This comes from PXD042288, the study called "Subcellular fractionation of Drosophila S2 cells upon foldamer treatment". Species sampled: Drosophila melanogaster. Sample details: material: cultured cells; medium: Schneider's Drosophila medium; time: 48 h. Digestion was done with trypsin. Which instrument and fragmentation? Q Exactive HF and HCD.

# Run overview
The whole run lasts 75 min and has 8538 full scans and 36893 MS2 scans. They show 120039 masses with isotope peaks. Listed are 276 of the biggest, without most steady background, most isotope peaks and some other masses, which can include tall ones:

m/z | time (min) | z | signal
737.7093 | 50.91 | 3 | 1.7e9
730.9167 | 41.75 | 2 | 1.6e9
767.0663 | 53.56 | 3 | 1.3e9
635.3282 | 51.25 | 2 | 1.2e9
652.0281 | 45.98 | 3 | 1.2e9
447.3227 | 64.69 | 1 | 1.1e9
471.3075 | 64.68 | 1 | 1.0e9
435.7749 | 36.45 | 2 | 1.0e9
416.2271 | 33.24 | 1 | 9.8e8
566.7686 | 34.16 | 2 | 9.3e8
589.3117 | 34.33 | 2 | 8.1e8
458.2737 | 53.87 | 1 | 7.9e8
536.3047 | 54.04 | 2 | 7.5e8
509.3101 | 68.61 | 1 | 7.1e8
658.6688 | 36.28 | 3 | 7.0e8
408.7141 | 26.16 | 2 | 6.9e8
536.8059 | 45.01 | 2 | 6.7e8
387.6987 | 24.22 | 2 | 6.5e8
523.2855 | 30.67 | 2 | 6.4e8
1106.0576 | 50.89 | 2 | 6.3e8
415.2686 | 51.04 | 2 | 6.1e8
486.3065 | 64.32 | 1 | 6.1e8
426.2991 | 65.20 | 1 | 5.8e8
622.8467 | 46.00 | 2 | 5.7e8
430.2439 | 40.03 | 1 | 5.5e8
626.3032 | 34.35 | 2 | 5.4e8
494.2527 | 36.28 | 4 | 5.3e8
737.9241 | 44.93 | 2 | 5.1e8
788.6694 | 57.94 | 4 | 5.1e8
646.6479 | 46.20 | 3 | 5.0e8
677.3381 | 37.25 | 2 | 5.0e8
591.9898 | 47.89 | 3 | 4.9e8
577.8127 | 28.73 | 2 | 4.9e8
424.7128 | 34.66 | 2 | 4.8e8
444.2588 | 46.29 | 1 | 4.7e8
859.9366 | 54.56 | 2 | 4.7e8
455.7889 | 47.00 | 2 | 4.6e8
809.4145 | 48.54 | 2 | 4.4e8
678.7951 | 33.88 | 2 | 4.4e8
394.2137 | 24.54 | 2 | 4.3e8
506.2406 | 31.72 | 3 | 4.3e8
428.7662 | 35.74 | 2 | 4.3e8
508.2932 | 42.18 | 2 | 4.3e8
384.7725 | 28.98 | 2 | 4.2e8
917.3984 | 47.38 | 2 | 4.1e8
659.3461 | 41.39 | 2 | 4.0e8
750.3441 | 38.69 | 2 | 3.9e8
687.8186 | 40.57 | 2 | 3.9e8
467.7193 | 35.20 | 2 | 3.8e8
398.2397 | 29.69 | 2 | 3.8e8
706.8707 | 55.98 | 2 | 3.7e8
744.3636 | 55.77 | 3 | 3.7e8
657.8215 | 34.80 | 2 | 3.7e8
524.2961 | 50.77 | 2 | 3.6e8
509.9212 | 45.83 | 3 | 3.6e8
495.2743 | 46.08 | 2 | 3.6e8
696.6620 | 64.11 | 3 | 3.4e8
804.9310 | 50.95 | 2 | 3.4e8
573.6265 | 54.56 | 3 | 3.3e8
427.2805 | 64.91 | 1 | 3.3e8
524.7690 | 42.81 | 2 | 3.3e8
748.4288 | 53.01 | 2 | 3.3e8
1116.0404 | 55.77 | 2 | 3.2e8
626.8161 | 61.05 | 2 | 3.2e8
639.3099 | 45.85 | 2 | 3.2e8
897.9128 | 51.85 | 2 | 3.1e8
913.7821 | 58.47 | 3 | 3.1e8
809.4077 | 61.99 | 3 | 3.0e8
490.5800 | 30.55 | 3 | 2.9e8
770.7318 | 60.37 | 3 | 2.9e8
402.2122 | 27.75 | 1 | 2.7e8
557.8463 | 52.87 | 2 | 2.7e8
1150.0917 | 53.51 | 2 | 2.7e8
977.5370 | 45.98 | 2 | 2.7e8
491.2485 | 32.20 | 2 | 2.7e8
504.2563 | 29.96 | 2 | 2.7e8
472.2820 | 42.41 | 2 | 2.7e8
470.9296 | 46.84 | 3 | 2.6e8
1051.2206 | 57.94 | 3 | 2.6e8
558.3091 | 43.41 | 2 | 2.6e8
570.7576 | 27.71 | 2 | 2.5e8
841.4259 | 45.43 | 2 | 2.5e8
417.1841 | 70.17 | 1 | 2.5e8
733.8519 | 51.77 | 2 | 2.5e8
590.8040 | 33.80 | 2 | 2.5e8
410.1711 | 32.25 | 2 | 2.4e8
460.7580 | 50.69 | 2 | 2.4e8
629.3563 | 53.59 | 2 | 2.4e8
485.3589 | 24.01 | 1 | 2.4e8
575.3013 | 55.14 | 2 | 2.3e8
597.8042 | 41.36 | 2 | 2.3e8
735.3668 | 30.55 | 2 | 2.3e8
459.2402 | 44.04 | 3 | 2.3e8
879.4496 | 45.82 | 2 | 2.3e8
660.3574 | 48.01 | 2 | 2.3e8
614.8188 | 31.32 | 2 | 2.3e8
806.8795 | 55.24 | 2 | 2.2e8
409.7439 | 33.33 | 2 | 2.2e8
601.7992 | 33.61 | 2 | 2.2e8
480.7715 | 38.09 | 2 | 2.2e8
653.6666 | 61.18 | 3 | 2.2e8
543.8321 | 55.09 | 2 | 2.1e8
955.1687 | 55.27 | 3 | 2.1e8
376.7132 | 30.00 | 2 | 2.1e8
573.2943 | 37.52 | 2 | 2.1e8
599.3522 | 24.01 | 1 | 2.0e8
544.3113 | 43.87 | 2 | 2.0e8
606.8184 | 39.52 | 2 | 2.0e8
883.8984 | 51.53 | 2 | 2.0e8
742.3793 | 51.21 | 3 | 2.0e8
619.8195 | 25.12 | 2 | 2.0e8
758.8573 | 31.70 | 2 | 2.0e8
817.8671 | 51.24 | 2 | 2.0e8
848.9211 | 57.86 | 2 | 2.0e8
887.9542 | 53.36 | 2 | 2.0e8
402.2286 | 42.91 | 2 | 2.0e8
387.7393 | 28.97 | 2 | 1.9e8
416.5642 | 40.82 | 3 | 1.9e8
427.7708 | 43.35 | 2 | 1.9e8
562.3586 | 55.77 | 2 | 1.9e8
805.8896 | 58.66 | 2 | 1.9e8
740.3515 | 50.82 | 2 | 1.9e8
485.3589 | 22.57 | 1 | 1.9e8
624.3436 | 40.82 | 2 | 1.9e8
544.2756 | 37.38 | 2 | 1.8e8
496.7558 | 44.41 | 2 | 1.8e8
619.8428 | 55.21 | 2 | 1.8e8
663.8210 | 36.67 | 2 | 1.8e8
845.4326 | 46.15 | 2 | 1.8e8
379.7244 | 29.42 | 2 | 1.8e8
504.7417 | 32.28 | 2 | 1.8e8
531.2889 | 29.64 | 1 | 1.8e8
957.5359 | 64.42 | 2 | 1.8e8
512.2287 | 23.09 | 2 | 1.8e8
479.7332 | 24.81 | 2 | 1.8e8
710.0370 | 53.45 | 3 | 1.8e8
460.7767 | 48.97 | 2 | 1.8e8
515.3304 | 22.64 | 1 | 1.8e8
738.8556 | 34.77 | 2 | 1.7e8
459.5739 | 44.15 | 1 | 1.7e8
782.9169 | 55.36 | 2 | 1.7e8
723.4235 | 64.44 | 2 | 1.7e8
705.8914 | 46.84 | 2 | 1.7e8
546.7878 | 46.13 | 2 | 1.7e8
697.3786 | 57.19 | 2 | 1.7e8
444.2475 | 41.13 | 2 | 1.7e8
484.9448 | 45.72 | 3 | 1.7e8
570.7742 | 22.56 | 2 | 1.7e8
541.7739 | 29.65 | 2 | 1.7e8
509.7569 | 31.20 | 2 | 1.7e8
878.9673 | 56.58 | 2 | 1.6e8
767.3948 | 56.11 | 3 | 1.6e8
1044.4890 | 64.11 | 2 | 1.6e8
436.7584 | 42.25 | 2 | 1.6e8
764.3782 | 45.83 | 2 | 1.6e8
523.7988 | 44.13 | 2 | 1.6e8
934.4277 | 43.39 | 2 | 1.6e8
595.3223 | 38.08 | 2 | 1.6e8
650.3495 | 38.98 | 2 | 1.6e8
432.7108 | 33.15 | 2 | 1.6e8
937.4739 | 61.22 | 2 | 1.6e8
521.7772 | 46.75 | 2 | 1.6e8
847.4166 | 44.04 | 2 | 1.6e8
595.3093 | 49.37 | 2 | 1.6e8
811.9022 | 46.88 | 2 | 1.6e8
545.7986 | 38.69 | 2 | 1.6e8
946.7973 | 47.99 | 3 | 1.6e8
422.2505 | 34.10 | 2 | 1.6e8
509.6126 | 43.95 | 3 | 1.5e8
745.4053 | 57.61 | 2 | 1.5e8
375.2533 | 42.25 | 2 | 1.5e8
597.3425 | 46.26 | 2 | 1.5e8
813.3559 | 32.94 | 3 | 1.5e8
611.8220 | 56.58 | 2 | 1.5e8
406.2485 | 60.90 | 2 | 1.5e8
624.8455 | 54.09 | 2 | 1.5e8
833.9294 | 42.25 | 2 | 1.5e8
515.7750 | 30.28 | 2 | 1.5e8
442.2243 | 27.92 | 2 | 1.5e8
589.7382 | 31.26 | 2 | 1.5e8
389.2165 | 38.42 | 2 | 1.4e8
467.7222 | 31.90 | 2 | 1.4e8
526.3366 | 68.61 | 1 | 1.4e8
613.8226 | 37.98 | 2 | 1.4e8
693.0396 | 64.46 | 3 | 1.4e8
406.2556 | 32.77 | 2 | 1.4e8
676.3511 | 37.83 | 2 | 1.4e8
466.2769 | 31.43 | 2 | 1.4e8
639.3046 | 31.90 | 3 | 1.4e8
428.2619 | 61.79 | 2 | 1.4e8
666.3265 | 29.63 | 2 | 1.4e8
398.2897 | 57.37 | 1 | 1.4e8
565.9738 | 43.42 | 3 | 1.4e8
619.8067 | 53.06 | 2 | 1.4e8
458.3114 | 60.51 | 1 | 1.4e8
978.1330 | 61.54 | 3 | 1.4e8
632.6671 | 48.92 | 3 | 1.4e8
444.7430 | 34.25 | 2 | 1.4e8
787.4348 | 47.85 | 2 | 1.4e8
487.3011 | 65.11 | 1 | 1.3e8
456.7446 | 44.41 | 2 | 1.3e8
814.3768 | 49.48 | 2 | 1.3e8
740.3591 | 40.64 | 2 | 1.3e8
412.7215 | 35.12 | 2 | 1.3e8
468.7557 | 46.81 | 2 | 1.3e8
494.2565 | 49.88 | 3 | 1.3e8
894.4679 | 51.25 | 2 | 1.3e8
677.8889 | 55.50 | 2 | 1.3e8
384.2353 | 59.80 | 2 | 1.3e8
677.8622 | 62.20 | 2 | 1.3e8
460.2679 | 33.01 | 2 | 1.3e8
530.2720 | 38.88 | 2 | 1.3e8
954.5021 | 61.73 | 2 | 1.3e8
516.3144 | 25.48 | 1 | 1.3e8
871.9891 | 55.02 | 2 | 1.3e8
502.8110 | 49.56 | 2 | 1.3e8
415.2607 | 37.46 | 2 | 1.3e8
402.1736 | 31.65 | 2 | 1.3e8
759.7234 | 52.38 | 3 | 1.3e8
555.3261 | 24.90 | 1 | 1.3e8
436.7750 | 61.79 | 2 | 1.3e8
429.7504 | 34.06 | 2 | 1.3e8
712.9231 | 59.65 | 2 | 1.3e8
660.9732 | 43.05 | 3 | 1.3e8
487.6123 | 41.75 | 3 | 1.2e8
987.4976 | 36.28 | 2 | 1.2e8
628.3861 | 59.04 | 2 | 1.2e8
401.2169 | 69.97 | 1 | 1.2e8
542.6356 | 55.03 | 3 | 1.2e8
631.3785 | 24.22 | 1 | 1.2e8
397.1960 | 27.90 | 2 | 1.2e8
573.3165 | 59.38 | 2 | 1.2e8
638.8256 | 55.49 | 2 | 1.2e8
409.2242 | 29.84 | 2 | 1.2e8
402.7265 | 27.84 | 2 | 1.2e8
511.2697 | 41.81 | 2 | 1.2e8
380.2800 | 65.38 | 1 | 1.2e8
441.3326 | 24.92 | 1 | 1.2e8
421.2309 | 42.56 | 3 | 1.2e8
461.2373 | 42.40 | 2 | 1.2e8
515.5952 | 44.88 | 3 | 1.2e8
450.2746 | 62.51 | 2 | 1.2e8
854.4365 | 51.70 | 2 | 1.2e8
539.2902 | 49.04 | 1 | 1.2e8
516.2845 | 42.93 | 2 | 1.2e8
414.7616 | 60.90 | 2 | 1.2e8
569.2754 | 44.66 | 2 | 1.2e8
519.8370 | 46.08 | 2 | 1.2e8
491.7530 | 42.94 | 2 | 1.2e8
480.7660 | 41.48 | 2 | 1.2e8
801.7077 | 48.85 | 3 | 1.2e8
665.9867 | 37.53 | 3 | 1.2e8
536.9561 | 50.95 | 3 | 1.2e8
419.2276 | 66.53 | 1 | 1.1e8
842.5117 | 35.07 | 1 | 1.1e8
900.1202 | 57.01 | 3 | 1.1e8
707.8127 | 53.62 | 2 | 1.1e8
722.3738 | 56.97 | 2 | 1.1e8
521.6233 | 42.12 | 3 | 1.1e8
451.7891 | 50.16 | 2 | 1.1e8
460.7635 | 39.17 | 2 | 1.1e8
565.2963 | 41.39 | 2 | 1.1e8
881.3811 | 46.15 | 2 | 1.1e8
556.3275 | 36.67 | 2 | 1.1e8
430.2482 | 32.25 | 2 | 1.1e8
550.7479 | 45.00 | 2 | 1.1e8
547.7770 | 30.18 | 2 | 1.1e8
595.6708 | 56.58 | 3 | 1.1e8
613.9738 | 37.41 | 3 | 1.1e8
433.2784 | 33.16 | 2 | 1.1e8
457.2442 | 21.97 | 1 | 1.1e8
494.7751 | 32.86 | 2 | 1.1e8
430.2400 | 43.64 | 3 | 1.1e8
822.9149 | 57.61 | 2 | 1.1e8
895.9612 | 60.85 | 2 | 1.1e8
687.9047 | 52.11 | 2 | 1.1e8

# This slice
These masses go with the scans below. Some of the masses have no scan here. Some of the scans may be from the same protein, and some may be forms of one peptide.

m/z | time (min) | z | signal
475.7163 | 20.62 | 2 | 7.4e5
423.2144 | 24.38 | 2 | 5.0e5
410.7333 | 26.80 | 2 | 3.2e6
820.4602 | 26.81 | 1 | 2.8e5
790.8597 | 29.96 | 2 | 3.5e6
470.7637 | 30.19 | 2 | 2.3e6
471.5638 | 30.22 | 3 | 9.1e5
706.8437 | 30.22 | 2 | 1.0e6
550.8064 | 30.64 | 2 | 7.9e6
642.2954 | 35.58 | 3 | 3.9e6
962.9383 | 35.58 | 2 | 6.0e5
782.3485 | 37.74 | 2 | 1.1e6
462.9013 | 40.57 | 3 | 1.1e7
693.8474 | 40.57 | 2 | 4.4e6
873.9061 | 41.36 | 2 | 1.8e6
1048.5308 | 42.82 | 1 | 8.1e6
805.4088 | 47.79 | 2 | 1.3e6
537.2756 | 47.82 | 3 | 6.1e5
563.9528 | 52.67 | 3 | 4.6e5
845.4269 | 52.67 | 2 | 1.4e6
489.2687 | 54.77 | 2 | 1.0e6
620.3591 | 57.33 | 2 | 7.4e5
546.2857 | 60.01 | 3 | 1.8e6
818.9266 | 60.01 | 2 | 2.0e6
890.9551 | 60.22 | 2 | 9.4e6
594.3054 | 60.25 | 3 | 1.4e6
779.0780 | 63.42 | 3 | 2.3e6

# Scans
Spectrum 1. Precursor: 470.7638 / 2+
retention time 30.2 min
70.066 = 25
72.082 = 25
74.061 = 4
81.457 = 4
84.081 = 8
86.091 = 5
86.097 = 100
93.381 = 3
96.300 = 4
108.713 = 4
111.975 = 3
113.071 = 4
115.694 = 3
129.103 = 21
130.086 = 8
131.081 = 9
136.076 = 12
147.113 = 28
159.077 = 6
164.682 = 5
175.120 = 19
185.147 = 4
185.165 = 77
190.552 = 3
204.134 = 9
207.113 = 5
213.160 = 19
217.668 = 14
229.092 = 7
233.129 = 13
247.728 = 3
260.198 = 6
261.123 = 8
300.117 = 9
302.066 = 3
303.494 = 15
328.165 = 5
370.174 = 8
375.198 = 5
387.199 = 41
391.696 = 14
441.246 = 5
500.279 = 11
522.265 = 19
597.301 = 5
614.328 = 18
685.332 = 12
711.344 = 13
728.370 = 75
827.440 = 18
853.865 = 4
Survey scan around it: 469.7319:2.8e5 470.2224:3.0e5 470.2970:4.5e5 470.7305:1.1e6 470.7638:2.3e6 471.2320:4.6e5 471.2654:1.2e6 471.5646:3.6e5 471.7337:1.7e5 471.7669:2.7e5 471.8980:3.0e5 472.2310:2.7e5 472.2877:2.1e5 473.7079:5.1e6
Candidate: IVNNLPDR
Conf.: secure, 99%
Labelled peaks:
- immonium L/I, 86.097
- a2, 185.165
- y6, 728.370
- y3, 387.199
- immonium P, 70.066
- immonium V, 72.082
- b2, 213.160
- y1, 175.120
- y7, 827.440
- y5, 614.328
- y6-17, 711.344
- y4, 500.279
- y3-17, 370.174
- NN internal, 229.092
- b4, 441.246
- VNN internal, 328.165
- y5-17, 597.301

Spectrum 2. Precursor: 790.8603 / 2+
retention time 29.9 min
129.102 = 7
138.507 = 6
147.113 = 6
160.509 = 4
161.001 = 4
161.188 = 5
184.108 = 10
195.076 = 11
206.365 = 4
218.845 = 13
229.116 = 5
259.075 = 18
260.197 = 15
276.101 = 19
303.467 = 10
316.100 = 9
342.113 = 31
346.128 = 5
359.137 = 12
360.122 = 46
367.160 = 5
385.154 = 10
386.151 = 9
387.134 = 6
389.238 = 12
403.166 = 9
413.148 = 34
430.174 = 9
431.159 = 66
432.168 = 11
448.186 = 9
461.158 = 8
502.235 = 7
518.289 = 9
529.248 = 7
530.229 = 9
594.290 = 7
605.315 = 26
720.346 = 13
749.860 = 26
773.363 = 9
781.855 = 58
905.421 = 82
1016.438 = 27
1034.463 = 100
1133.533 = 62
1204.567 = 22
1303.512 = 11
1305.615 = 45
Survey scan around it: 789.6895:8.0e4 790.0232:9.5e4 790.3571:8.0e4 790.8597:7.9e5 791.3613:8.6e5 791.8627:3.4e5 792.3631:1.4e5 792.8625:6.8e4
Candidate: QM[Oxidation]TAVEGQDSEELK
Conf.: secure, 99%
Labelled peaks:
- y9, 1034.463
- y8, 905.421
- b4-17, 431.159
- y10, 1133.533
- parent-18(2+), 781.855
- b3-17, 360.122
- y12, 1305.615
- y5, 605.315
- y11, 1204.567
- b2, 276.101
- b2-17, 259.075
- y2, 260.197
- y6, 720.346
- b3-18, 359.137
- y3, 389.238
- b12-18, 1303.512
- b5-17, 530.229
- b4-18, 430.174
- b4, 448.186
- b5-18, 529.248
- y1-18, 129.102
- y1, 147.113
- VE internal, 229.116

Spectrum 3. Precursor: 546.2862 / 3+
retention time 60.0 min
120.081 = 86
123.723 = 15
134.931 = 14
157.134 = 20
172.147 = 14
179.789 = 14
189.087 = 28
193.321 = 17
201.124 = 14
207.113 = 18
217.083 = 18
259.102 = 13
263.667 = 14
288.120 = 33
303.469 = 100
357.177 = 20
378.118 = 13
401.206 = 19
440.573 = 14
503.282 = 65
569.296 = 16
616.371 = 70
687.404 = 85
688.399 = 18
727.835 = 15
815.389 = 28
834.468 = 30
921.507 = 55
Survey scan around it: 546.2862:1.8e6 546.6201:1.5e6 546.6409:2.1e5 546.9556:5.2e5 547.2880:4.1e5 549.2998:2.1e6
Candidate: SEALESVSFAIDQLK
Conf.: secure, 99%
Labelled peaks:
- immonium F, 120.081
- y6, 687.404
- y5, 616.371
- y4, 503.282
- y8, 921.507
- b3, 288.120
- y7, 834.468
- a2, 189.087
- IDQ internal, 357.177
- b4, 401.206
- b2, 217.083

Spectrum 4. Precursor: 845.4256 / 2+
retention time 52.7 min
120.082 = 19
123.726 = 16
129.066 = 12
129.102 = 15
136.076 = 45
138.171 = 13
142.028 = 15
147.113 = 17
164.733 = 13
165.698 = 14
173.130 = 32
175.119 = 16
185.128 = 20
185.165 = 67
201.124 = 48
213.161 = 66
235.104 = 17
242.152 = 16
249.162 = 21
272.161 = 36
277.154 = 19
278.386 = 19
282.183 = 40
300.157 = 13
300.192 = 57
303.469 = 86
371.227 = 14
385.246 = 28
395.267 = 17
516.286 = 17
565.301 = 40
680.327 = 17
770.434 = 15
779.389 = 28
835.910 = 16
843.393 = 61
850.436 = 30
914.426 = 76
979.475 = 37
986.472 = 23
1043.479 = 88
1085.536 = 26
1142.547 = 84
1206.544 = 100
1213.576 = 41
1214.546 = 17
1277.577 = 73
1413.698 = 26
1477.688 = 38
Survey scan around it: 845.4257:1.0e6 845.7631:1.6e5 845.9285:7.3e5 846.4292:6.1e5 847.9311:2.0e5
Candidate: VLSLAYEAYDSM[Oxidation]ALK
Conf.: secure, 99%
Labelled peaks:
- y10, 1206.544
- y9, 1043.479
- y8, 914.426
- y11, 1277.577
- a2, 185.165
- b2, 213.161
- y7, 843.393
- b3, 300.192
- LS internal, 201.124
- immonium Y, 136.076
- y11-64, 1213.576
- b3-18, 282.183
- y5, 565.301
- y13, 1477.688
- y9-64, 979.475
- SLA internal, 272.161
- LS-28 internal, 173.130
- y8-64, 850.436
- LSLA internal, 385.246
- y7-64, 779.389
- y13-64, 1413.698
- LA internal, 185.128
- y6, 680.327
- y1, 147.113
- b4-18, 395.267
- y1-18, 129.102

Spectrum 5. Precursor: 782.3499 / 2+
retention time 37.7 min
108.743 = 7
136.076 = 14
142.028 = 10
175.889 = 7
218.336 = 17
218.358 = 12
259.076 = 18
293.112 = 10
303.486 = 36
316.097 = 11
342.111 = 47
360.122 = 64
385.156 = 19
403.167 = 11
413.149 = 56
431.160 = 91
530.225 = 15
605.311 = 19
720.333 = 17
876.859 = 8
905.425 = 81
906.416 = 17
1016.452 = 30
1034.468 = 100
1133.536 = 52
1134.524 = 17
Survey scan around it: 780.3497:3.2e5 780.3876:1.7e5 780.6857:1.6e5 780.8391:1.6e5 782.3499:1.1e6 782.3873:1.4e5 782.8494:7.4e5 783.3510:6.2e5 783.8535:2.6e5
Compared with scan 2, the neutral mass is about 17.02 Da lighter. Recurring here: that scan's y5, y6, y8, y9 and y10. Shifted by that mass: that scan's b2 to 259.076, b4 to 431.160.
Candidate: [Gln->pyro-Glu]-QM[Oxidation]TAVEGQDSEELK
Conf.: secure, 99%
Labelled peaks:
- y9, 1034.468
- b4, 431.160
- y8, 905.425
- b3, 360.122
- b4-18, 413.149
- y10, 1133.536
- b3-18, 342.111
- y9-18, 1016.452
- y5, 605.311
- b2, 259.076
- y6, 720.333
- b5, 530.225
- a4, 403.167

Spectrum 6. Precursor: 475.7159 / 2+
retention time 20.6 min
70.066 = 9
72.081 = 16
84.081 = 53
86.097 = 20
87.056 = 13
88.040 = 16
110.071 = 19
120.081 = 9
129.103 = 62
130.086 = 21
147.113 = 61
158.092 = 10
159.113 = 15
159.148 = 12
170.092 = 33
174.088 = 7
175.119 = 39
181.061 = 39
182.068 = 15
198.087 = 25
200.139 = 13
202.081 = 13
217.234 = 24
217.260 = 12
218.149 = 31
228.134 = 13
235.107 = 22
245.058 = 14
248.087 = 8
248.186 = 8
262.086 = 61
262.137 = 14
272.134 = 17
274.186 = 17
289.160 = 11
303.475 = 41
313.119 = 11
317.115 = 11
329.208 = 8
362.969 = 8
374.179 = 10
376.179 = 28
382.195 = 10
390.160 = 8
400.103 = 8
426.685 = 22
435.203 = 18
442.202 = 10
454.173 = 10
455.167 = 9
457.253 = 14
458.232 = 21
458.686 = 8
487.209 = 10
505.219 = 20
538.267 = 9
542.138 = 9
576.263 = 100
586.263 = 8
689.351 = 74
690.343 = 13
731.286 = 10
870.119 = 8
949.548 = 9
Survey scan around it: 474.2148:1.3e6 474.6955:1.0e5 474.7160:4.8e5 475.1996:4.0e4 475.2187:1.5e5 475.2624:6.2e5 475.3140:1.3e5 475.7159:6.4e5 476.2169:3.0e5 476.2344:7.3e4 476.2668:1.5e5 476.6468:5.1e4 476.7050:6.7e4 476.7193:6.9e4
Candidate: NM[Oxidation]LAENDK
Conf.: secure, 99%
Labelled peaks:
- y5, 576.263
- y6, 689.351
- y1-18, 129.103
- b2, 262.086
- y1, 147.113
- immonium K-17, 84.081
- y3, 376.179
- b2-64, 198.087
- y1-17, 130.086
- immonium L/I, 86.097
- y4, 505.219
- immonium D, 88.040
- b2-17, 245.058
- y2, 262.137
- a1, 87.056
- y4-18, 487.209

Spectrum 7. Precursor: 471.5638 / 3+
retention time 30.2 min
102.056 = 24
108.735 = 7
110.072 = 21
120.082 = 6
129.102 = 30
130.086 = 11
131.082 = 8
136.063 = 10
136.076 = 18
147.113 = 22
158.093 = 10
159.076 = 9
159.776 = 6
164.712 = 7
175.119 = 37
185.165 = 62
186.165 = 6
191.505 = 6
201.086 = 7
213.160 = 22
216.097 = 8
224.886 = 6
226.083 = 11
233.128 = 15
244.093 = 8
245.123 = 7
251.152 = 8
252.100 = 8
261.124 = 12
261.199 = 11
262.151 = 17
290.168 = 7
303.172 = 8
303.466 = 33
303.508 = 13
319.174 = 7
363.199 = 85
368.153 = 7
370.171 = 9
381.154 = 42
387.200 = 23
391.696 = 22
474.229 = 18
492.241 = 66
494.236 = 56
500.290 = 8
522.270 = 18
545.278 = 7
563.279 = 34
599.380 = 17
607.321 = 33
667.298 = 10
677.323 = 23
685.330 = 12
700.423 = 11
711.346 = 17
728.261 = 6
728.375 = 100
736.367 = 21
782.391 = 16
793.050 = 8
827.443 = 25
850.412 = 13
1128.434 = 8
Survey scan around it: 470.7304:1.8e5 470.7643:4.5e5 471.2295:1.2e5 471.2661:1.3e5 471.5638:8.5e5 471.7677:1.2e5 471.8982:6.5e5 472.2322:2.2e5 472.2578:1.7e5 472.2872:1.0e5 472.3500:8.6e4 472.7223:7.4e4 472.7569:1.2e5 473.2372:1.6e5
Candidate: DQHLIENAETSR
Conf.: secure, 99%
Labelled peaks:
- y3, 363.199
- y4, 492.241
- b4, 494.236
- b3, 381.154
- y1, 175.119
- y5, 563.279
- b5, 607.321
- immonium E, 102.056
- y6, 677.323
- immonium H, 110.072
- b6, 736.367
- y4-18, 474.229
- y2, 262.151
- b7, 850.412
- b2-18, 226.083
- y1-17, 158.093
- HL internal, 251.152
- a2, 216.097
- b2, 244.093
- AE internal, 201.086
- y2-17, 245.123

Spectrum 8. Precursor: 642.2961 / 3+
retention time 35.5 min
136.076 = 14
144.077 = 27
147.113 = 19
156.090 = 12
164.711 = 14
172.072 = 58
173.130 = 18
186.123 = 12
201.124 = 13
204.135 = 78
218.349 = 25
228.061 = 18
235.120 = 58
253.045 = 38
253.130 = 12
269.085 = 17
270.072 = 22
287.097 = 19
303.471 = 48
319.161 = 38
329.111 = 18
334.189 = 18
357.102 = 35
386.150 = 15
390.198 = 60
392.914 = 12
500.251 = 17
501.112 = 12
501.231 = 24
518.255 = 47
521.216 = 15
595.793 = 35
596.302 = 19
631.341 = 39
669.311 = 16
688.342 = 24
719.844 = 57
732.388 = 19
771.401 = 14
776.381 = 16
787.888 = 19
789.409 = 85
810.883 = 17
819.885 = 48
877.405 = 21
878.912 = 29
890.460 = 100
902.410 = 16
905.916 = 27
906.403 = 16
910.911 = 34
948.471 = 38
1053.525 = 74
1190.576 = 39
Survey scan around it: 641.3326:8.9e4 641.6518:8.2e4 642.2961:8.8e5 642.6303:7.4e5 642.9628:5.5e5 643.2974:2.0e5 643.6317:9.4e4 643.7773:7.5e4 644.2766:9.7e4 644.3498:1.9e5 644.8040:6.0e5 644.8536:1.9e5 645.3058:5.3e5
Candidate: NGDSLTM[Oxidation]HYTGTLQADGK
Conf.: secure, 99%
Labelled peaks:
- y9, 890.460
- y8, 789.409
- y2, 204.135
- y10, 1053.525
- y4, 390.198
- b2, 172.072
- y13(2+), 719.844
- y15(2+), 819.885
- y5, 518.255
- y11, 1190.576
- y6, 631.341
- y3, 319.161
- y11(2+), 595.793
- b4-17, 357.102
- y17(2+), 905.916
- a2, 144.077
- y5-17, 501.231
- b3-17, 270.072
- y16(2+), 877.405
- y15-64(2+), 787.888
- y7, 732.388
- b3, 287.097
- y1, 147.113
- SL-28 internal, 173.130
- b3-18, 269.085
- y15-18(2+), 810.883
- y5-18, 500.251
- y14(2+), 776.381
- y12(2+), 669.311
- TM[Oxidation]H internal, 386.150
- y8-18, 771.401
- immonium Y, 136.076
- SL internal, 201.124
- y2-18, 186.123

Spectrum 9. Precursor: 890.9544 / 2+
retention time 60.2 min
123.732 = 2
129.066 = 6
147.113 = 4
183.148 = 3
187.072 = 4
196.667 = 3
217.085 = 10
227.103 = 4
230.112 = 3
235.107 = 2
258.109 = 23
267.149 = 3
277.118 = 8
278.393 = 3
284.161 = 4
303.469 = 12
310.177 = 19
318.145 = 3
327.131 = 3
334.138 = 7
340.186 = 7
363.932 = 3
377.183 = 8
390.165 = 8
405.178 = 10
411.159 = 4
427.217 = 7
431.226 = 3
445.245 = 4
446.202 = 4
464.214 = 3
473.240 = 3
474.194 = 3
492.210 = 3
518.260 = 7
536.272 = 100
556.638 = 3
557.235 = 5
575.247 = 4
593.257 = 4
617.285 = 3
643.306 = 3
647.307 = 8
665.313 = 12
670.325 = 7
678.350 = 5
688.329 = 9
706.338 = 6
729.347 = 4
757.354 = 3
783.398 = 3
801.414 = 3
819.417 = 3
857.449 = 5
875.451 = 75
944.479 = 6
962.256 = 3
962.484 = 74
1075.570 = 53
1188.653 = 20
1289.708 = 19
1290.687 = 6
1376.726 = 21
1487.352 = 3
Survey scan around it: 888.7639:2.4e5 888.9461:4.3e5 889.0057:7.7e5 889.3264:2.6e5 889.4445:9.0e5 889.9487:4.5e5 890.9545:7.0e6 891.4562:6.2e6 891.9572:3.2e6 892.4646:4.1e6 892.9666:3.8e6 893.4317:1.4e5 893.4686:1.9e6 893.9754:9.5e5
Candidate: AGEFSTLLSPLEPEYK
Conf.: secure, 99%
Labelled peaks:
- y4, 536.272
- y7, 875.451
- y8, 962.484
- y9, 1075.570
- b3, 258.109
- y12, 1376.726
- y10, 1188.653
- y11, 1289.708
- y2, 310.177
- y5, 665.313
- b4, 405.178
- b7-18, 688.329
- y5-18, 647.307
- a4, 377.183
- EF internal, 277.118
- PEY internal, 390.165
- PLE internal, 340.186
- y4-18, 518.260
- GEF internal, 334.138
- SPLE internal, 427.217
- b7, 706.338
- b2, 129.066
- y8-18, 944.479
- a7, 678.350
- y7-18, 857.449
- y1, 147.113
- GE internal, 187.072
- EP internal, 227.103
- b6-18, 575.247
- PLEPEY internal, 729.347
- b6, 593.257
- b5-18, 474.194
- b8-18, 801.414
- a5, 464.214
- a3, 230.112
- b5, 492.210
- FS internal, 235.107

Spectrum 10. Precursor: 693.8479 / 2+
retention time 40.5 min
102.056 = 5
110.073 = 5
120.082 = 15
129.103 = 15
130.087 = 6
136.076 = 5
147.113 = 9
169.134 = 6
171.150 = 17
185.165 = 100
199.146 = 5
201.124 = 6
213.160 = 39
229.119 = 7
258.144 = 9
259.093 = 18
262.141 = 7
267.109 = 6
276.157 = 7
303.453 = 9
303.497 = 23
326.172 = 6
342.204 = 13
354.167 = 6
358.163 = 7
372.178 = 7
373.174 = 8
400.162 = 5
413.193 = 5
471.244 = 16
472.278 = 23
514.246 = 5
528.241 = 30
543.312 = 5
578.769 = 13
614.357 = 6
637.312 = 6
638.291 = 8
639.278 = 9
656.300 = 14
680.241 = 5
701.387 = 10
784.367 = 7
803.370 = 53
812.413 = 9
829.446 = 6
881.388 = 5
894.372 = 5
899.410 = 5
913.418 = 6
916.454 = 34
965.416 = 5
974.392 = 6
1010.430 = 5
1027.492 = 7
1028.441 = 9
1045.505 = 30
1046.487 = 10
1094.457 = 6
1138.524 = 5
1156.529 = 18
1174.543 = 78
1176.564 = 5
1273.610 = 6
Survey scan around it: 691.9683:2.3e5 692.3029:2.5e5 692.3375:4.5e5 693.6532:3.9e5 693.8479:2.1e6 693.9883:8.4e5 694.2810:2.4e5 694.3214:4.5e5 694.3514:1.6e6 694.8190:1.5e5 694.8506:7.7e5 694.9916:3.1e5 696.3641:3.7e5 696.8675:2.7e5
Candidate: LVEEIFQHEDK
Conf.: secure, 99%
Labelled peaks:
- a2, 185.165
- y9, 1174.543
- y6, 803.370
- b2, 213.160
- y7, 916.454
- y4, 528.241
- y8, 1045.505
- y9-18, 1156.529
- EE internal, 259.093
- b4, 471.244
- immonium F, 120.082
- y1-18, 129.103
- y5, 656.300
- b3, 342.204
- y9-18(2+), 578.769
- y5-17, 639.278
- y1, 147.113
- y5-18, 638.291
- y3-18, 373.174
- EEI internal, 372.178
- VEE internal, 358.163
- y2, 262.141
- VE internal, 229.119
- y8-18, 1027.492
- VE-28 internal, 201.124
- y10(2+), 637.312
- EEI-18 internal, 354.167
- HE internal, 267.109
- y1-17, 130.087
- y10, 1273.610
- y8-18(2+), 514.246
- immonium E, 102.056
- immonium H, 110.073
- FQH internal, 413.193
Probably co-isolated: VVFDHM[Oxidation]DNFEQSAAPVEK/3 at m/z 693.65, with b2 199.146, y2 276.157, y4 472.278, y5 543.312, y6 614.357, y7 701.387, y8 829.446

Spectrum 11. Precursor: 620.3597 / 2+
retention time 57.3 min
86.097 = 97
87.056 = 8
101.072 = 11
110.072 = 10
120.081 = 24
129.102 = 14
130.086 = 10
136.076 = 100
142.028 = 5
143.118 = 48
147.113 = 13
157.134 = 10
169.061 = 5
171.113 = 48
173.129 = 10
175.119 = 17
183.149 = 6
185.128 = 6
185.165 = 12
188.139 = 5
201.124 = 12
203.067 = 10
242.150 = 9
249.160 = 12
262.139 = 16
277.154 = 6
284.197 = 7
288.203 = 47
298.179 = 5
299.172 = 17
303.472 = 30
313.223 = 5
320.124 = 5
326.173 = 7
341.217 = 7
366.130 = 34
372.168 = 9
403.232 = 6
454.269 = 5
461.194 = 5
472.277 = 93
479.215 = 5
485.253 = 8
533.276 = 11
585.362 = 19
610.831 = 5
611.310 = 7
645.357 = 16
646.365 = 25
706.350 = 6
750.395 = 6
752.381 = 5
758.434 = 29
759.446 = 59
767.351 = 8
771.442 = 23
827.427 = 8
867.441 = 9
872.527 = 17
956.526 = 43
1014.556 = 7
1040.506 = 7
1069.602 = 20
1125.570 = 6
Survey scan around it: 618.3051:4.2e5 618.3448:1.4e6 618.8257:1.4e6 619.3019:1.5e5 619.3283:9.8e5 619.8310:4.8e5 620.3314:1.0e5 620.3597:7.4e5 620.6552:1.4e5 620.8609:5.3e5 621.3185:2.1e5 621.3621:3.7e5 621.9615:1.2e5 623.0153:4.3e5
Candidate: AVLGQWLPIDK
Conf.: secure, 99%
Labelled peaks:
- immonium L/I, 86.097
- y4, 472.277
- a2, 143.118
- b2, 171.113
- y8, 956.526
- y6, 771.442
- y9, 1069.602
- y5, 585.362
- LGQ internal, 299.172
- y2, 262.139
- y1-18, 129.102
- y1, 147.113
- immonium Q, 101.072
- y1-17, 130.086
- GQW internal, 372.168
- LGQW internal, 485.253
- PID internal, 326.173
- b4, 341.217
- b3, 284.197
- y4-18, 454.269
- a4, 313.223
Probably co-isolated: SDYILLEDLR/2 at m/z 618.83, with y1 175.119, b2 203.067, y2 288.203, b3 366.130, y3 403.232, b4 479.215, y5 645.357

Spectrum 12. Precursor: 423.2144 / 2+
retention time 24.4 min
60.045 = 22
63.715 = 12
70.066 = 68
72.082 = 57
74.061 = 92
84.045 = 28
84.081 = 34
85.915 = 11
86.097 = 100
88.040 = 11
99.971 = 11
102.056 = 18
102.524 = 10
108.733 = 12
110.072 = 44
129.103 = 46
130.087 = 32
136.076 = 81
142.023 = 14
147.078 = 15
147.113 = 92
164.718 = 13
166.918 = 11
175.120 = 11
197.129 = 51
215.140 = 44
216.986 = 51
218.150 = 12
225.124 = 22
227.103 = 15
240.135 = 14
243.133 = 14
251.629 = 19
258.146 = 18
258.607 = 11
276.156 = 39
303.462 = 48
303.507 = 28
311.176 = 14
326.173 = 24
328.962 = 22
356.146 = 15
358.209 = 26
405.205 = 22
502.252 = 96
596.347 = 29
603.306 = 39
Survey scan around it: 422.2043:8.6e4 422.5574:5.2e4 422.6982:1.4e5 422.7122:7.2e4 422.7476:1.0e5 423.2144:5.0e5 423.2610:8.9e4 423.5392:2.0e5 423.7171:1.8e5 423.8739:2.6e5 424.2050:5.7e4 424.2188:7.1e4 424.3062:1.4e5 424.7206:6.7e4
Candidate: ELTPEEK
Conf.: probable, 90%
Labelled peaks:
- immonium L/I, 86.097
- y4, 502.252
- y1, 147.113
- immonium T, 74.061
- immonium P, 70.066
- y1-18, 129.103
- a2, 215.140
- y2, 276.156
- y5, 603.306
- immonium K-17, 84.081
- y1-17, 130.087
- immonium E-18, 84.045
- b3-18, 326.173
- b2-18, 225.124
- y3, 405.205
- y4(2+), 251.629
- y2-18, 258.146
- a1, 102.056
- PE internal, 227.103
- PEE internal, 356.146
- b2, 243.133

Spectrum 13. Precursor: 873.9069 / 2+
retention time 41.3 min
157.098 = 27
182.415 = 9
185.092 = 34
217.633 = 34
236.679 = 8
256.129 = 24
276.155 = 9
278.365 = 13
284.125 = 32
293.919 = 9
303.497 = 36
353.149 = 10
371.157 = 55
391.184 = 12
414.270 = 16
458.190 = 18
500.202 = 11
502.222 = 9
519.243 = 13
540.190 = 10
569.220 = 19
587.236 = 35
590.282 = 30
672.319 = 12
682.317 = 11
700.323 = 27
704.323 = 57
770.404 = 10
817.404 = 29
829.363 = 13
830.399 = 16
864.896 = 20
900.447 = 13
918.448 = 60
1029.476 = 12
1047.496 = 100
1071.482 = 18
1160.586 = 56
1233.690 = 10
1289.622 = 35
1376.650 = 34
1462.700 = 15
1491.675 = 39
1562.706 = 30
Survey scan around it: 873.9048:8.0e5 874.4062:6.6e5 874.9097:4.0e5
Candidate: SPADSELETLNAQDEK
Conf.: secure, 99%
Labelled peaks:
- y9, 1047.496
- y8, 918.448
- y6, 704.323
- y10, 1160.586
- b4, 371.157
- y13, 1491.675
- y11, 1289.622
- b6, 587.236
- y12, 1376.650
- b2, 185.092
- PAD internal, 284.125
- y5, 590.282
- y14, 1562.706
- y7, 817.404
- b7, 700.323
- a2, 157.098
- b3, 256.129
- parent-18(2+), 864.896
- b6-18, 569.220
- b5, 458.190
- y15(2+), 830.399
- b8, 829.363
- y8-18, 900.447
- y4, 519.243
- y9-18, 1029.476
- a7, 672.319
- y3, 391.184
- PADSE internal, 500.202
- b7-18, 682.317
- b4-18, 353.149
- y4-17, 502.222
- y2, 276.155

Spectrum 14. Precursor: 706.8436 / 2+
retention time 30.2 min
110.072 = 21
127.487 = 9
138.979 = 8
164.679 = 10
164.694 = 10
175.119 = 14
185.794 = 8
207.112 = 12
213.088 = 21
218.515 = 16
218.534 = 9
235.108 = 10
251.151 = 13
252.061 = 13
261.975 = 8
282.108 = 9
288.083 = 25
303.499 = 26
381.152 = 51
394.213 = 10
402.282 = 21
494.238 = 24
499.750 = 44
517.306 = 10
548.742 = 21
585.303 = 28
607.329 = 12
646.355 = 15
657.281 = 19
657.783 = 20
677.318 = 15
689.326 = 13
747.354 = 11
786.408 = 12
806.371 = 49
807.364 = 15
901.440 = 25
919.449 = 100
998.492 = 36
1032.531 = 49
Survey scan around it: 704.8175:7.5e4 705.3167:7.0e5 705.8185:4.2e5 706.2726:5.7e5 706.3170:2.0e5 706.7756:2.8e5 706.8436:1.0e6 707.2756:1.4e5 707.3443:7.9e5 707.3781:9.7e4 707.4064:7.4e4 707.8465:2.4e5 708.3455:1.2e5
The same neutral mass as scan 7, at another charge and at about the same time. Recurring here: scan 7's b3, b4, b5, y1 and y6.
Candidate: DQHLIENAETSR
Conf.: secure, 99%
Labelled peaks:
- y8, 919.449
- b3, 381.152
- y7, 806.371
- y9, 1032.531
- y10(2+), 585.303
- y8-18, 901.440
- b4, 494.238
- immonium H, 110.072
- y6, 677.318
- y1, 175.119
- HL internal, 251.151
- b5, 607.329

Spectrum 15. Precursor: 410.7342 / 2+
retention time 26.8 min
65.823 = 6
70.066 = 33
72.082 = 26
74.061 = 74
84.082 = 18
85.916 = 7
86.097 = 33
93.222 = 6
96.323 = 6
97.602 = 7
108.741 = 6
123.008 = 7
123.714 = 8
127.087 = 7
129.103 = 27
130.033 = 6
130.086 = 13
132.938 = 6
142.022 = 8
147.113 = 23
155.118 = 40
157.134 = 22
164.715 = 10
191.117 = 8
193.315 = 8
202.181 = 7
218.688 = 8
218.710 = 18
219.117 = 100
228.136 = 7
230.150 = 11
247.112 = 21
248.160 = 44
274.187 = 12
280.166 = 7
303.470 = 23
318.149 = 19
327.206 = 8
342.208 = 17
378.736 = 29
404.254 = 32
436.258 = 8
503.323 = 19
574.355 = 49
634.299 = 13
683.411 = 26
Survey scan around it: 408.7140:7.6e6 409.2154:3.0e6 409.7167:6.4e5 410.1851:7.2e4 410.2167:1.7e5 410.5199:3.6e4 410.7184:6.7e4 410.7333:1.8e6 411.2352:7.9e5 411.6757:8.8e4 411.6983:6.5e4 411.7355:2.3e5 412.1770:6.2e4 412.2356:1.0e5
Candidate: M[Oxidation]VAVGVTK
Conf.: secure, 99%
Labelled peaks:
- a2, 219.117
- immonium T, 74.061
- y6, 574.355
- y2, 248.160
- y4, 404.254
- parent-64(2+), 378.736
- y1-18, 129.103
- immonium V, 72.082
- y1, 147.113
- b2, 247.112
- b3, 318.149
- y5, 503.323
- immonium K-17, 84.082
- y1-17, 130.086
- y2-18, 230.150
- VAVG internal, 327.206
- AVG internal, 228.136

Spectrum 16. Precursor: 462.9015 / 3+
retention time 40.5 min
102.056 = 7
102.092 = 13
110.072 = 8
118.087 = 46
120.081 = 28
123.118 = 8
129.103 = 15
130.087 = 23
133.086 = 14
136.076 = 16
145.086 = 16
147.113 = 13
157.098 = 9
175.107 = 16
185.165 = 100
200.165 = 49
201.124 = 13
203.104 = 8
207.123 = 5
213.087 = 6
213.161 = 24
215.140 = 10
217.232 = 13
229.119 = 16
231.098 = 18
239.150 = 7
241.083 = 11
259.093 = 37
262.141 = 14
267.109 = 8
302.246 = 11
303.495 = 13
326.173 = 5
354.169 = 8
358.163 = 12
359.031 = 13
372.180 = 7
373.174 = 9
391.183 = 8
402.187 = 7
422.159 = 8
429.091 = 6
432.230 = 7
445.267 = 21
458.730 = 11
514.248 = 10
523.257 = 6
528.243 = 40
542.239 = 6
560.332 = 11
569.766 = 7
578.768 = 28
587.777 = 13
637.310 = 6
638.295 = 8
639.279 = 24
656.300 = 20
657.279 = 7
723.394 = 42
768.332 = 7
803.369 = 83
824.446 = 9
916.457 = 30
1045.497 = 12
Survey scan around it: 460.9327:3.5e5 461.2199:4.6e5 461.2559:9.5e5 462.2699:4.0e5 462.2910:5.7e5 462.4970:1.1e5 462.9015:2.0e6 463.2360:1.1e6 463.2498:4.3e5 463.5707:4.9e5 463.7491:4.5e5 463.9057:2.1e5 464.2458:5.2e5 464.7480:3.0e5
The same neutral mass as scan 10, in a different charge state and at about the same time. Shared peaks include scan 10's y1, y2, y4, y5, y6, y7, y8 and y10(2+).
Candidate: LVEEIFQHEDK
Conf.: secure, 99%
Labelled peaks:
- a2, 185.165
- y6, 803.369
- y4, 528.243
- EE internal, 259.093
- y7, 916.457
- y9-18(2+), 578.768
- immonium F, 120.081
- b2, 213.161
- y5-17, 639.279
- y1-17, 130.087
- y5, 656.300
- EE-28 internal, 231.098
- VE internal, 229.119
- y1-18, 129.103
- y2, 262.141
- y1, 147.113
- VE-28 internal, 201.124
- y9(2+), 587.777
- y8, 1045.497
- VEE internal, 358.163
- y7(2+), 458.730
- EE-18 internal, 241.083
- y8-18(2+), 514.248
- y3-18, 373.174
- y5-18, 638.295
- y3, 391.183
- HE internal, 267.109
- EEI-18 internal, 354.169
- immonium H, 110.072
- EEI internal, 372.180
- y6(2+), 402.187
- immonium E, 102.056
- FQHE internal, 542.239
- y10(2+), 637.310
- y8(2+), 523.257

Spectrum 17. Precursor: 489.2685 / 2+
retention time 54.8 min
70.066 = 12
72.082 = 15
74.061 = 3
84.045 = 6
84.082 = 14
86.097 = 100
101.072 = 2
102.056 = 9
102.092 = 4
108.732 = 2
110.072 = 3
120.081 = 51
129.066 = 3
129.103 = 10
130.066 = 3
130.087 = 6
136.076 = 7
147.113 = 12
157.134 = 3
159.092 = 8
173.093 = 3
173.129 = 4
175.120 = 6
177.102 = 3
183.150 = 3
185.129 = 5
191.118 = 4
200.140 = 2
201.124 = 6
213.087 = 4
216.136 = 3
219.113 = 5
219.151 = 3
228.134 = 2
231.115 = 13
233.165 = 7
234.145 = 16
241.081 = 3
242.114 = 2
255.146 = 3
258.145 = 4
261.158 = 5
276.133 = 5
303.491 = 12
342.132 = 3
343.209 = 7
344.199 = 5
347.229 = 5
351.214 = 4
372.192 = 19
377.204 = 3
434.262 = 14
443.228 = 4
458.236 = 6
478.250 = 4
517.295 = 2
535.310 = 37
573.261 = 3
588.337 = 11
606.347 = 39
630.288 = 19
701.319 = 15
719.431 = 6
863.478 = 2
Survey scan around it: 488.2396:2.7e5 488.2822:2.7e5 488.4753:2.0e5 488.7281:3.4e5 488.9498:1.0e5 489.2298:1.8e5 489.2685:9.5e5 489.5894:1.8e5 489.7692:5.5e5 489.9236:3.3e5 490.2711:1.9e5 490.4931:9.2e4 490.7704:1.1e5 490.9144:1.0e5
Candidate: [Gln->pyro-Glu]-QFLATSLSK
Conf.: secure, 99%
Labelled peaks:
- immonium L/I, 86.097
- immonium F, 120.081
- y6, 606.347
- y5, 535.310
- b3, 372.192
- y2, 234.145
- y4, 434.262
- immonium K-17, 84.082
- a2, 231.115
- y1, 147.113
- y6-18, 588.337
- y1-18, 129.103
- FL-28 internal, 233.165
- y1-17, 130.087
- a1, 84.045
- SL internal, 201.124
- y7, 719.431
- a3, 344.199
- y3, 347.229
- FL internal, 261.158
- LA internal, 185.129
- b4, 443.228
- SL-28 internal, 173.129
- y7-18(2+), 351.214
- LA-28 internal, 157.134
- y2-18, 216.136
- AT internal, 173.093
- immonium T, 74.061
- immonium Q, 101.072
- y5-18, 517.295

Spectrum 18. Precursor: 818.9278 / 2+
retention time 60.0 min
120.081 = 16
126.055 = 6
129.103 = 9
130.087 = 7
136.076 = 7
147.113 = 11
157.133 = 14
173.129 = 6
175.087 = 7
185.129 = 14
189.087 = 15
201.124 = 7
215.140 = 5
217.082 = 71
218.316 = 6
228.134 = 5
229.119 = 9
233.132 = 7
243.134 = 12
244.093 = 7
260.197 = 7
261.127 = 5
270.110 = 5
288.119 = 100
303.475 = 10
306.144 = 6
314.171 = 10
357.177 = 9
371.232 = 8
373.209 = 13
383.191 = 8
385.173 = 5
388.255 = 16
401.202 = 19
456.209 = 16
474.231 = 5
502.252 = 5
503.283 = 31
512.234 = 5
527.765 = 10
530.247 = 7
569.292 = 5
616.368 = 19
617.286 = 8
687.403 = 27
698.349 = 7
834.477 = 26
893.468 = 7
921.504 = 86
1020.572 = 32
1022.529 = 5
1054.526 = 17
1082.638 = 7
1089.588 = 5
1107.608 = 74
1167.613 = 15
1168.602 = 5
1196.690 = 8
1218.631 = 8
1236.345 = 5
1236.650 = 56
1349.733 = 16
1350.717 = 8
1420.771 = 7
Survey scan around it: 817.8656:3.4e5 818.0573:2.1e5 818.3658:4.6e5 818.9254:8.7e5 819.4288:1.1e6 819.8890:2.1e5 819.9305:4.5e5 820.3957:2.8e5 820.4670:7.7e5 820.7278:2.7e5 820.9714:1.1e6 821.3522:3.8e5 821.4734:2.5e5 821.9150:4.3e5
Same neutral mass as scan 3, in a different charge state and at about the same time. Recurring here: scan 3's b2, b3, b4, y4, y5, y6, y7 and y8.
Candidate: SEALESVSFAIDQLK
Conf.: secure, 99%
Labelled peaks:
- b3, 288.119
- y8, 921.504
- y10, 1107.608
- b2, 217.082
- y11, 1236.650
- y9, 1020.572
- y4, 503.283
- y6, 687.403
- y7, 834.477
- b4, 401.202
- y5, 616.368
- y3, 388.255
- y12, 1349.733
- immonium F, 120.081
- a2, 189.087
- AL internal, 185.129
- AL-28 internal, 157.133
- a4, 373.209
- LE internal, 243.134
- y1, 147.113
- EAL internal, 314.171
- y1-18, 129.103
- IDQ internal, 357.177
- ID internal, 229.119
- b4-18, 383.191
- y3-17, 371.232
- y11-18, 1218.631
- y1-17, 130.087
- b5, 530.247
- DQ internal, 244.093
- y13, 1420.771
- y2, 260.197
- ID-28 internal, 201.124
- SFA internal, 306.144
- b3-18, 270.110
- y10-18, 1089.588
- a5, 502.252
- b5-18, 512.234
- LE-28 internal, 215.140

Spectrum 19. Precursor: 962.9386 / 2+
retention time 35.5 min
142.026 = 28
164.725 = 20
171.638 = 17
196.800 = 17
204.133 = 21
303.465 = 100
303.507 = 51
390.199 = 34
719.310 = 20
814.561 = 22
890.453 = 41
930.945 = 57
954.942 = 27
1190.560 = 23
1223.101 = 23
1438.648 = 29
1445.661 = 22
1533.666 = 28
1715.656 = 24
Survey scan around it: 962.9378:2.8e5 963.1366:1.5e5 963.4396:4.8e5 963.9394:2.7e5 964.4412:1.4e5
Same neutral mass as scan 8, in a different charge state and at about the same time. The peaks in common include scan 8's y2, y4, y9 and y11.
Candidate: NGDSLTM[Oxidation]HYTGTLQADGK
Conf.: probable, 90%
Labelled peaks:
- y9, 890.453
- y4, 390.199
- y13, 1438.648
- y11, 1190.560
- y2, 204.133

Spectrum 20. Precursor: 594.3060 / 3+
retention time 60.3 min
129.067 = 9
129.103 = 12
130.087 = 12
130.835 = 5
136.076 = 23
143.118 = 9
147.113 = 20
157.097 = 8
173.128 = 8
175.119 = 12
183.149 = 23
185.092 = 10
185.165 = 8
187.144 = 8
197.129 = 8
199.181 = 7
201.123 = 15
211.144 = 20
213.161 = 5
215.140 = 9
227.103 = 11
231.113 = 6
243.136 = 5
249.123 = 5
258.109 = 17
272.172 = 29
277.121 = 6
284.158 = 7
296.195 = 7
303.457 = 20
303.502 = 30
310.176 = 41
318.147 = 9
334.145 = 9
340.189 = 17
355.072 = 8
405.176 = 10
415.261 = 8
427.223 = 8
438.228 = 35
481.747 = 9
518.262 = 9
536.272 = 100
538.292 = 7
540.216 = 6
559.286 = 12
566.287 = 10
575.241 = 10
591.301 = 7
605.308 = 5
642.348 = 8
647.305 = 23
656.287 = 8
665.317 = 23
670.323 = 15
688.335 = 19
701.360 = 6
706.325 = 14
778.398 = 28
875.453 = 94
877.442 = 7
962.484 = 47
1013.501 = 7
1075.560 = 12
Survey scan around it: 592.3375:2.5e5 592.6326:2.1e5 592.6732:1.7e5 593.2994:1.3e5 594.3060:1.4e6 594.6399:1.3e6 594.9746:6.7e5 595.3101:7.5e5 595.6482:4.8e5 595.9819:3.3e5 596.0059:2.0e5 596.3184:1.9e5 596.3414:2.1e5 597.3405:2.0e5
The same neutral mass as scan 9, in a different charge state and at about the same time. Shared peaks include scan 9's b4, y1, y2, y4, y5, y7, y8 and y9.
Candidate: AGEFSTLLSPLEPEYK
Conf.: secure, 99%
Labelled peaks:
- y4, 536.272
- y7, 875.453
- y8, 962.484
- y2, 310.176
- y7(2+), 438.228
- y6, 778.398
- PL-28 internal, 183.149
- y5, 665.317
- immonium Y, 136.076
- y5-18, 647.305
- PL internal, 211.144
- y1, 147.113
- b7-18, 688.335
- b3, 258.109
- PLE internal, 340.189
- LS internal, 201.123
- y9, 1075.560
- y1-17, 130.087
- y1-18, 129.103
- EP internal, 227.103
- PLEPE internal, 566.287
- b6-18, 575.241
- b4, 405.176
- SP internal, 185.092
- y8(2+), 481.747
- y4-18, 518.262
- TL internal, 215.140
- b2, 129.067
- SP-28 internal, 157.097
- LS-28 internal, 173.128
- TL-28 internal, 187.144
- SPLE internal, 427.223
- TL-18 internal, 197.129
- y9(2+), 538.292
- EF internal, 277.121
- LE internal, 243.136
- EF-28 internal, 249.123

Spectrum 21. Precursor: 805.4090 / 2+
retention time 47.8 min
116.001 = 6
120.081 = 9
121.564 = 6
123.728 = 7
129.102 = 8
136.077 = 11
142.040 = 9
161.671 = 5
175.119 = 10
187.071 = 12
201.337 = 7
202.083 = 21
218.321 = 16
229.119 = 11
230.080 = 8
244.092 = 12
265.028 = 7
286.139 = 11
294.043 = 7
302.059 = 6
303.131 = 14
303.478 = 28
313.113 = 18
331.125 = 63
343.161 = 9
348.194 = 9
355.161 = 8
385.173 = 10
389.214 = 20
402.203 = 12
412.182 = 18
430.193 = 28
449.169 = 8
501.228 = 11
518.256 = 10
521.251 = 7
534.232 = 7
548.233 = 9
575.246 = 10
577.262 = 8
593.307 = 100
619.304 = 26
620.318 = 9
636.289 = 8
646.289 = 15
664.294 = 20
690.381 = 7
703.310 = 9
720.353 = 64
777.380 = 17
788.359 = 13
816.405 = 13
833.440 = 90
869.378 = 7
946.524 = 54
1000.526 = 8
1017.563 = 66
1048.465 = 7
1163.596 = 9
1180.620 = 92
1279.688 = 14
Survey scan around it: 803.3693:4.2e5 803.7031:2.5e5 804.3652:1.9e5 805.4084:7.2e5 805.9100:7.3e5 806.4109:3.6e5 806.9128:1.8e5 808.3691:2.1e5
Candidate: SGGEVYAILTTENQK
Conf.: secure, 99%
Labelled peaks:
- y10, 1180.620
- y7, 833.440
- y9, 1017.563
- y6, 720.353
- b4, 331.125
- y8, 946.524
- b5, 430.193
- y5, 619.304
- b3, 202.083
- y3, 389.214
- b7, 664.294
- b4-18, 313.113
- b5-18, 412.182
- b8, 777.380
- b7-18, 646.289
- y11, 1279.688
- a4, 303.131
- y7-17, 816.405
- GE internal, 187.071
- EN internal, 244.092
- EV internal, 229.119
- immonium Y, 136.077
- GEV internal, 286.139
- y4-17, 501.228
- y4, 518.256
- b6-18, 575.246
- y10-17, 1163.596
- GGEV internal, 343.161
- YAI internal, 348.194
- y9-17, 1000.526
- y1-18, 129.102

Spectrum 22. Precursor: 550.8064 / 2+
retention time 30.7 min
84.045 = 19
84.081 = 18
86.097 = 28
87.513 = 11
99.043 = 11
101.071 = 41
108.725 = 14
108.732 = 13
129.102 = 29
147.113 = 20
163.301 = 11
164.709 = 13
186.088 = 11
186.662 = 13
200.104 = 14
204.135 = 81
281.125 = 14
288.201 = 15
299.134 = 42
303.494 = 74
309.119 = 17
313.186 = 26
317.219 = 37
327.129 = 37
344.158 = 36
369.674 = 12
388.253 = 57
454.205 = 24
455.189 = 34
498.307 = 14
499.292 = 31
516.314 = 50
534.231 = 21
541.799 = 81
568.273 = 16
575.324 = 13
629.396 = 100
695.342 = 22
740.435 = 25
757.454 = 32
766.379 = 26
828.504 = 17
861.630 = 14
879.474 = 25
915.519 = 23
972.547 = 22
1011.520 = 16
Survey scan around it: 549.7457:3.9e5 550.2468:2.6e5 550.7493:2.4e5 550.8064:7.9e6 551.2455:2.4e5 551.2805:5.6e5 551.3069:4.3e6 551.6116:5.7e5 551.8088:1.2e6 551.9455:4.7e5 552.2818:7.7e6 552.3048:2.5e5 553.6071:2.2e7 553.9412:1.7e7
Candidate: QGSAQIQALGK
Conf.: secure, 99%
Labelled peaks:
- y6, 629.396
- parent-18(2+), 541.799
- y2, 204.135
- y4, 388.253
- y5, 516.314
- a1, 101.071
- b4-17, 327.129
- y3, 317.219
- b4, 344.158
- b5-17, 455.189
- y7, 757.454
- y5-17, 499.292
- y1-18, 129.102
- immonium L/I, 86.097
- b8-18, 766.379
- AQI internal, 313.186
- y7-17, 740.435
- b9-18, 879.474
- b5-18, 454.205
- y9, 915.519
- y10, 972.547
- b7-18, 695.342
- y1, 147.113
- immonium Q-17, 84.045
- immonium K-17, 84.081
- y8, 828.504
- b6-17, 568.273
- AQ internal, 200.104
- b2, 186.088

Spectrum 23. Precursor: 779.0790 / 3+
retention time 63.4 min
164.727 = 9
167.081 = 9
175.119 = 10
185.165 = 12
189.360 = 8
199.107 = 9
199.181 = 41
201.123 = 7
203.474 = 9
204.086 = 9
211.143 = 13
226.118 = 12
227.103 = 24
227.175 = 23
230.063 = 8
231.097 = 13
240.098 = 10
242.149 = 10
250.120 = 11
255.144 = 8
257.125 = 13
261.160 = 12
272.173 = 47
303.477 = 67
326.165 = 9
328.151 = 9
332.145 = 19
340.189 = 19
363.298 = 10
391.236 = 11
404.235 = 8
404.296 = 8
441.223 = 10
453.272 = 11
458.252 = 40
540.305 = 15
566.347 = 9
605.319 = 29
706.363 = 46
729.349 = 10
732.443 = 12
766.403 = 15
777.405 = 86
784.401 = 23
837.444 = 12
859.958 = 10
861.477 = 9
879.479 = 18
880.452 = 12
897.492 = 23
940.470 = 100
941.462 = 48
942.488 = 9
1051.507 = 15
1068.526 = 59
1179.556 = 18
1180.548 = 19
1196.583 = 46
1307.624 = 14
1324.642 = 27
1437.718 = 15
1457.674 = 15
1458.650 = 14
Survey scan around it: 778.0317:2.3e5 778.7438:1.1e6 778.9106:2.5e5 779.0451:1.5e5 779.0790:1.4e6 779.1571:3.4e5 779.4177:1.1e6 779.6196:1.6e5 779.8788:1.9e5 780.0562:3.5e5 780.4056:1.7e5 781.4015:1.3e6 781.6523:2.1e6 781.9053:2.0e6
Candidate: LLTETPEILQQQYATFWPR isolated at M+1
Conf.: secure, 99%
Labelled peaks:
- y7, 940.470
- y6, 777.405
- y8, 1068.526
- y2, 272.173
- y5, 706.363
- y9, 1196.583
- a2, 199.181
- y3, 458.252
- y4, 605.319
- y10, 1324.642
- PE internal, 227.103
- b2, 227.175
- b8, 897.492
- b7, 784.401
- PEI internal, 340.189
- TET internal, 332.145
- y9-17, 1179.556
- b8-18, 879.479
- b5-18, 540.305
- y8-17, 1051.507
- b7-18, 766.403
- y11, 1437.718
- y10-17, 1307.624
- TE internal, 231.097
- QQ internal, 257.125
- y14-17(2+), 880.452
- PEIL internal, 453.272
- y1, 175.119
- LQ internal, 242.149
- y3-17, 441.223
- ETP internal, 328.151
- TP internal, 199.107
- y2-17, 255.144

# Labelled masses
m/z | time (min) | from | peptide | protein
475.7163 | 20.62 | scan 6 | NM[Oxidation]LAENDK | Fkbp14
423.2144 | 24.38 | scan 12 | ELTPEEK | Tbc1d15-17
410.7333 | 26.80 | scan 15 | M[Oxidation]VAVGVTK | Cse1
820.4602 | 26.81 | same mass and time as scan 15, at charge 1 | M[Oxidation]VAVGVTK | Cse1
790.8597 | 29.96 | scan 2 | QM[Oxidation]TAVEGQDSEELK | Fkbp14
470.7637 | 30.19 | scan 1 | IVNNLPDR | Tbc1d15-17
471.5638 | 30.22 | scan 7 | DQHLIENAETSR | Tbc1d15-17
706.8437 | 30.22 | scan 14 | DQHLIENAETSR | Tbc1d15-17
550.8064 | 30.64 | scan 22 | QGSAQIQALGK | Cse1
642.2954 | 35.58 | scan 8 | NGDSLTM[Oxidation]HYTGTLQADGK | Fkbp14
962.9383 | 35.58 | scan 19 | NGDSLTM[Oxidation]HYTGTLQADGK | Fkbp14
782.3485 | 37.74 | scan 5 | [Gln->pyro-Glu]-QM[Oxidation]TAVEGQDSEELK | Fkbp14
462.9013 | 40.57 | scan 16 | LVEEIFQHEDK | Fkbp14
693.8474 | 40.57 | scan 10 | LVEEIFQHEDK | Fkbp14
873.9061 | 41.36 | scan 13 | SPADSELETLNAQDEK | Tbc1d15-17
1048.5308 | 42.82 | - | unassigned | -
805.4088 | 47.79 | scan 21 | SGGEVYAILTTENQK | Tbc1d15-17
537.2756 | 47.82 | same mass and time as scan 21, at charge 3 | SGGEVYAILTTENQK | Tbc1d15-17
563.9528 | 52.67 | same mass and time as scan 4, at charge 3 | VLSLAYEAYDSM[Oxidation]ALK | Mocs2B
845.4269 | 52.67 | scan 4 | VLSLAYEAYDSM[Oxidation]ALK | Mocs2B
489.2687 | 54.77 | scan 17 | [Gln->pyro-Glu]-QFLATSLSK | Cse1
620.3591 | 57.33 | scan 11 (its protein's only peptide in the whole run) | AVLGQWLPIDK | Ribosome assembly protein 1 (Q9VV61) (rests on one peptide)
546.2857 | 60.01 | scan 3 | SEALESVSFAIDQLK | Mocs2B
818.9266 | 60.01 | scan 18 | SEALESVSFAIDQLK | Mocs2B
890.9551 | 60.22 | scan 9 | AGEFSTLLSPLEPEYK | Cse1
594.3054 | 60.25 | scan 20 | AGEFSTLLSPLEPEYK | Cse1
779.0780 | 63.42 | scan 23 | LLTETPEILQQQYATFWPR isolated at M+1 | Cse1

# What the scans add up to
- Scans 1, 7, 12, 13, 14 and 21: 5 peptides of TBC1 domain family member 15 (Tbc1d15-17, Q9VPL5). These scans cover residues 192-218, 311-334 and 689-695 of its 715 residues.
- Scans 2, 5, 6, 8, 10, 16 and 19: 4 peptides of peptidylprolyl isomerase (Fkbp14, Q9XZ54). These scans cover residues 83-100 and 205-237 of its 256 residues.
- Scans 3, 4 and 18: 2 peptides of Molybdopterin synthase catalytic subunit (Mocs2B, Q9VBX2). These scans cover residues 44-58 and 103-117 of its 367 residues.
- Scans 9, 15, 17, 20, 22 and 23: 5 peptides of Exportin-2 (Cse1, Q9XZU1). These scans cover residues 719-729, 844-870, 931-939 and 945-960 of its 975 residues.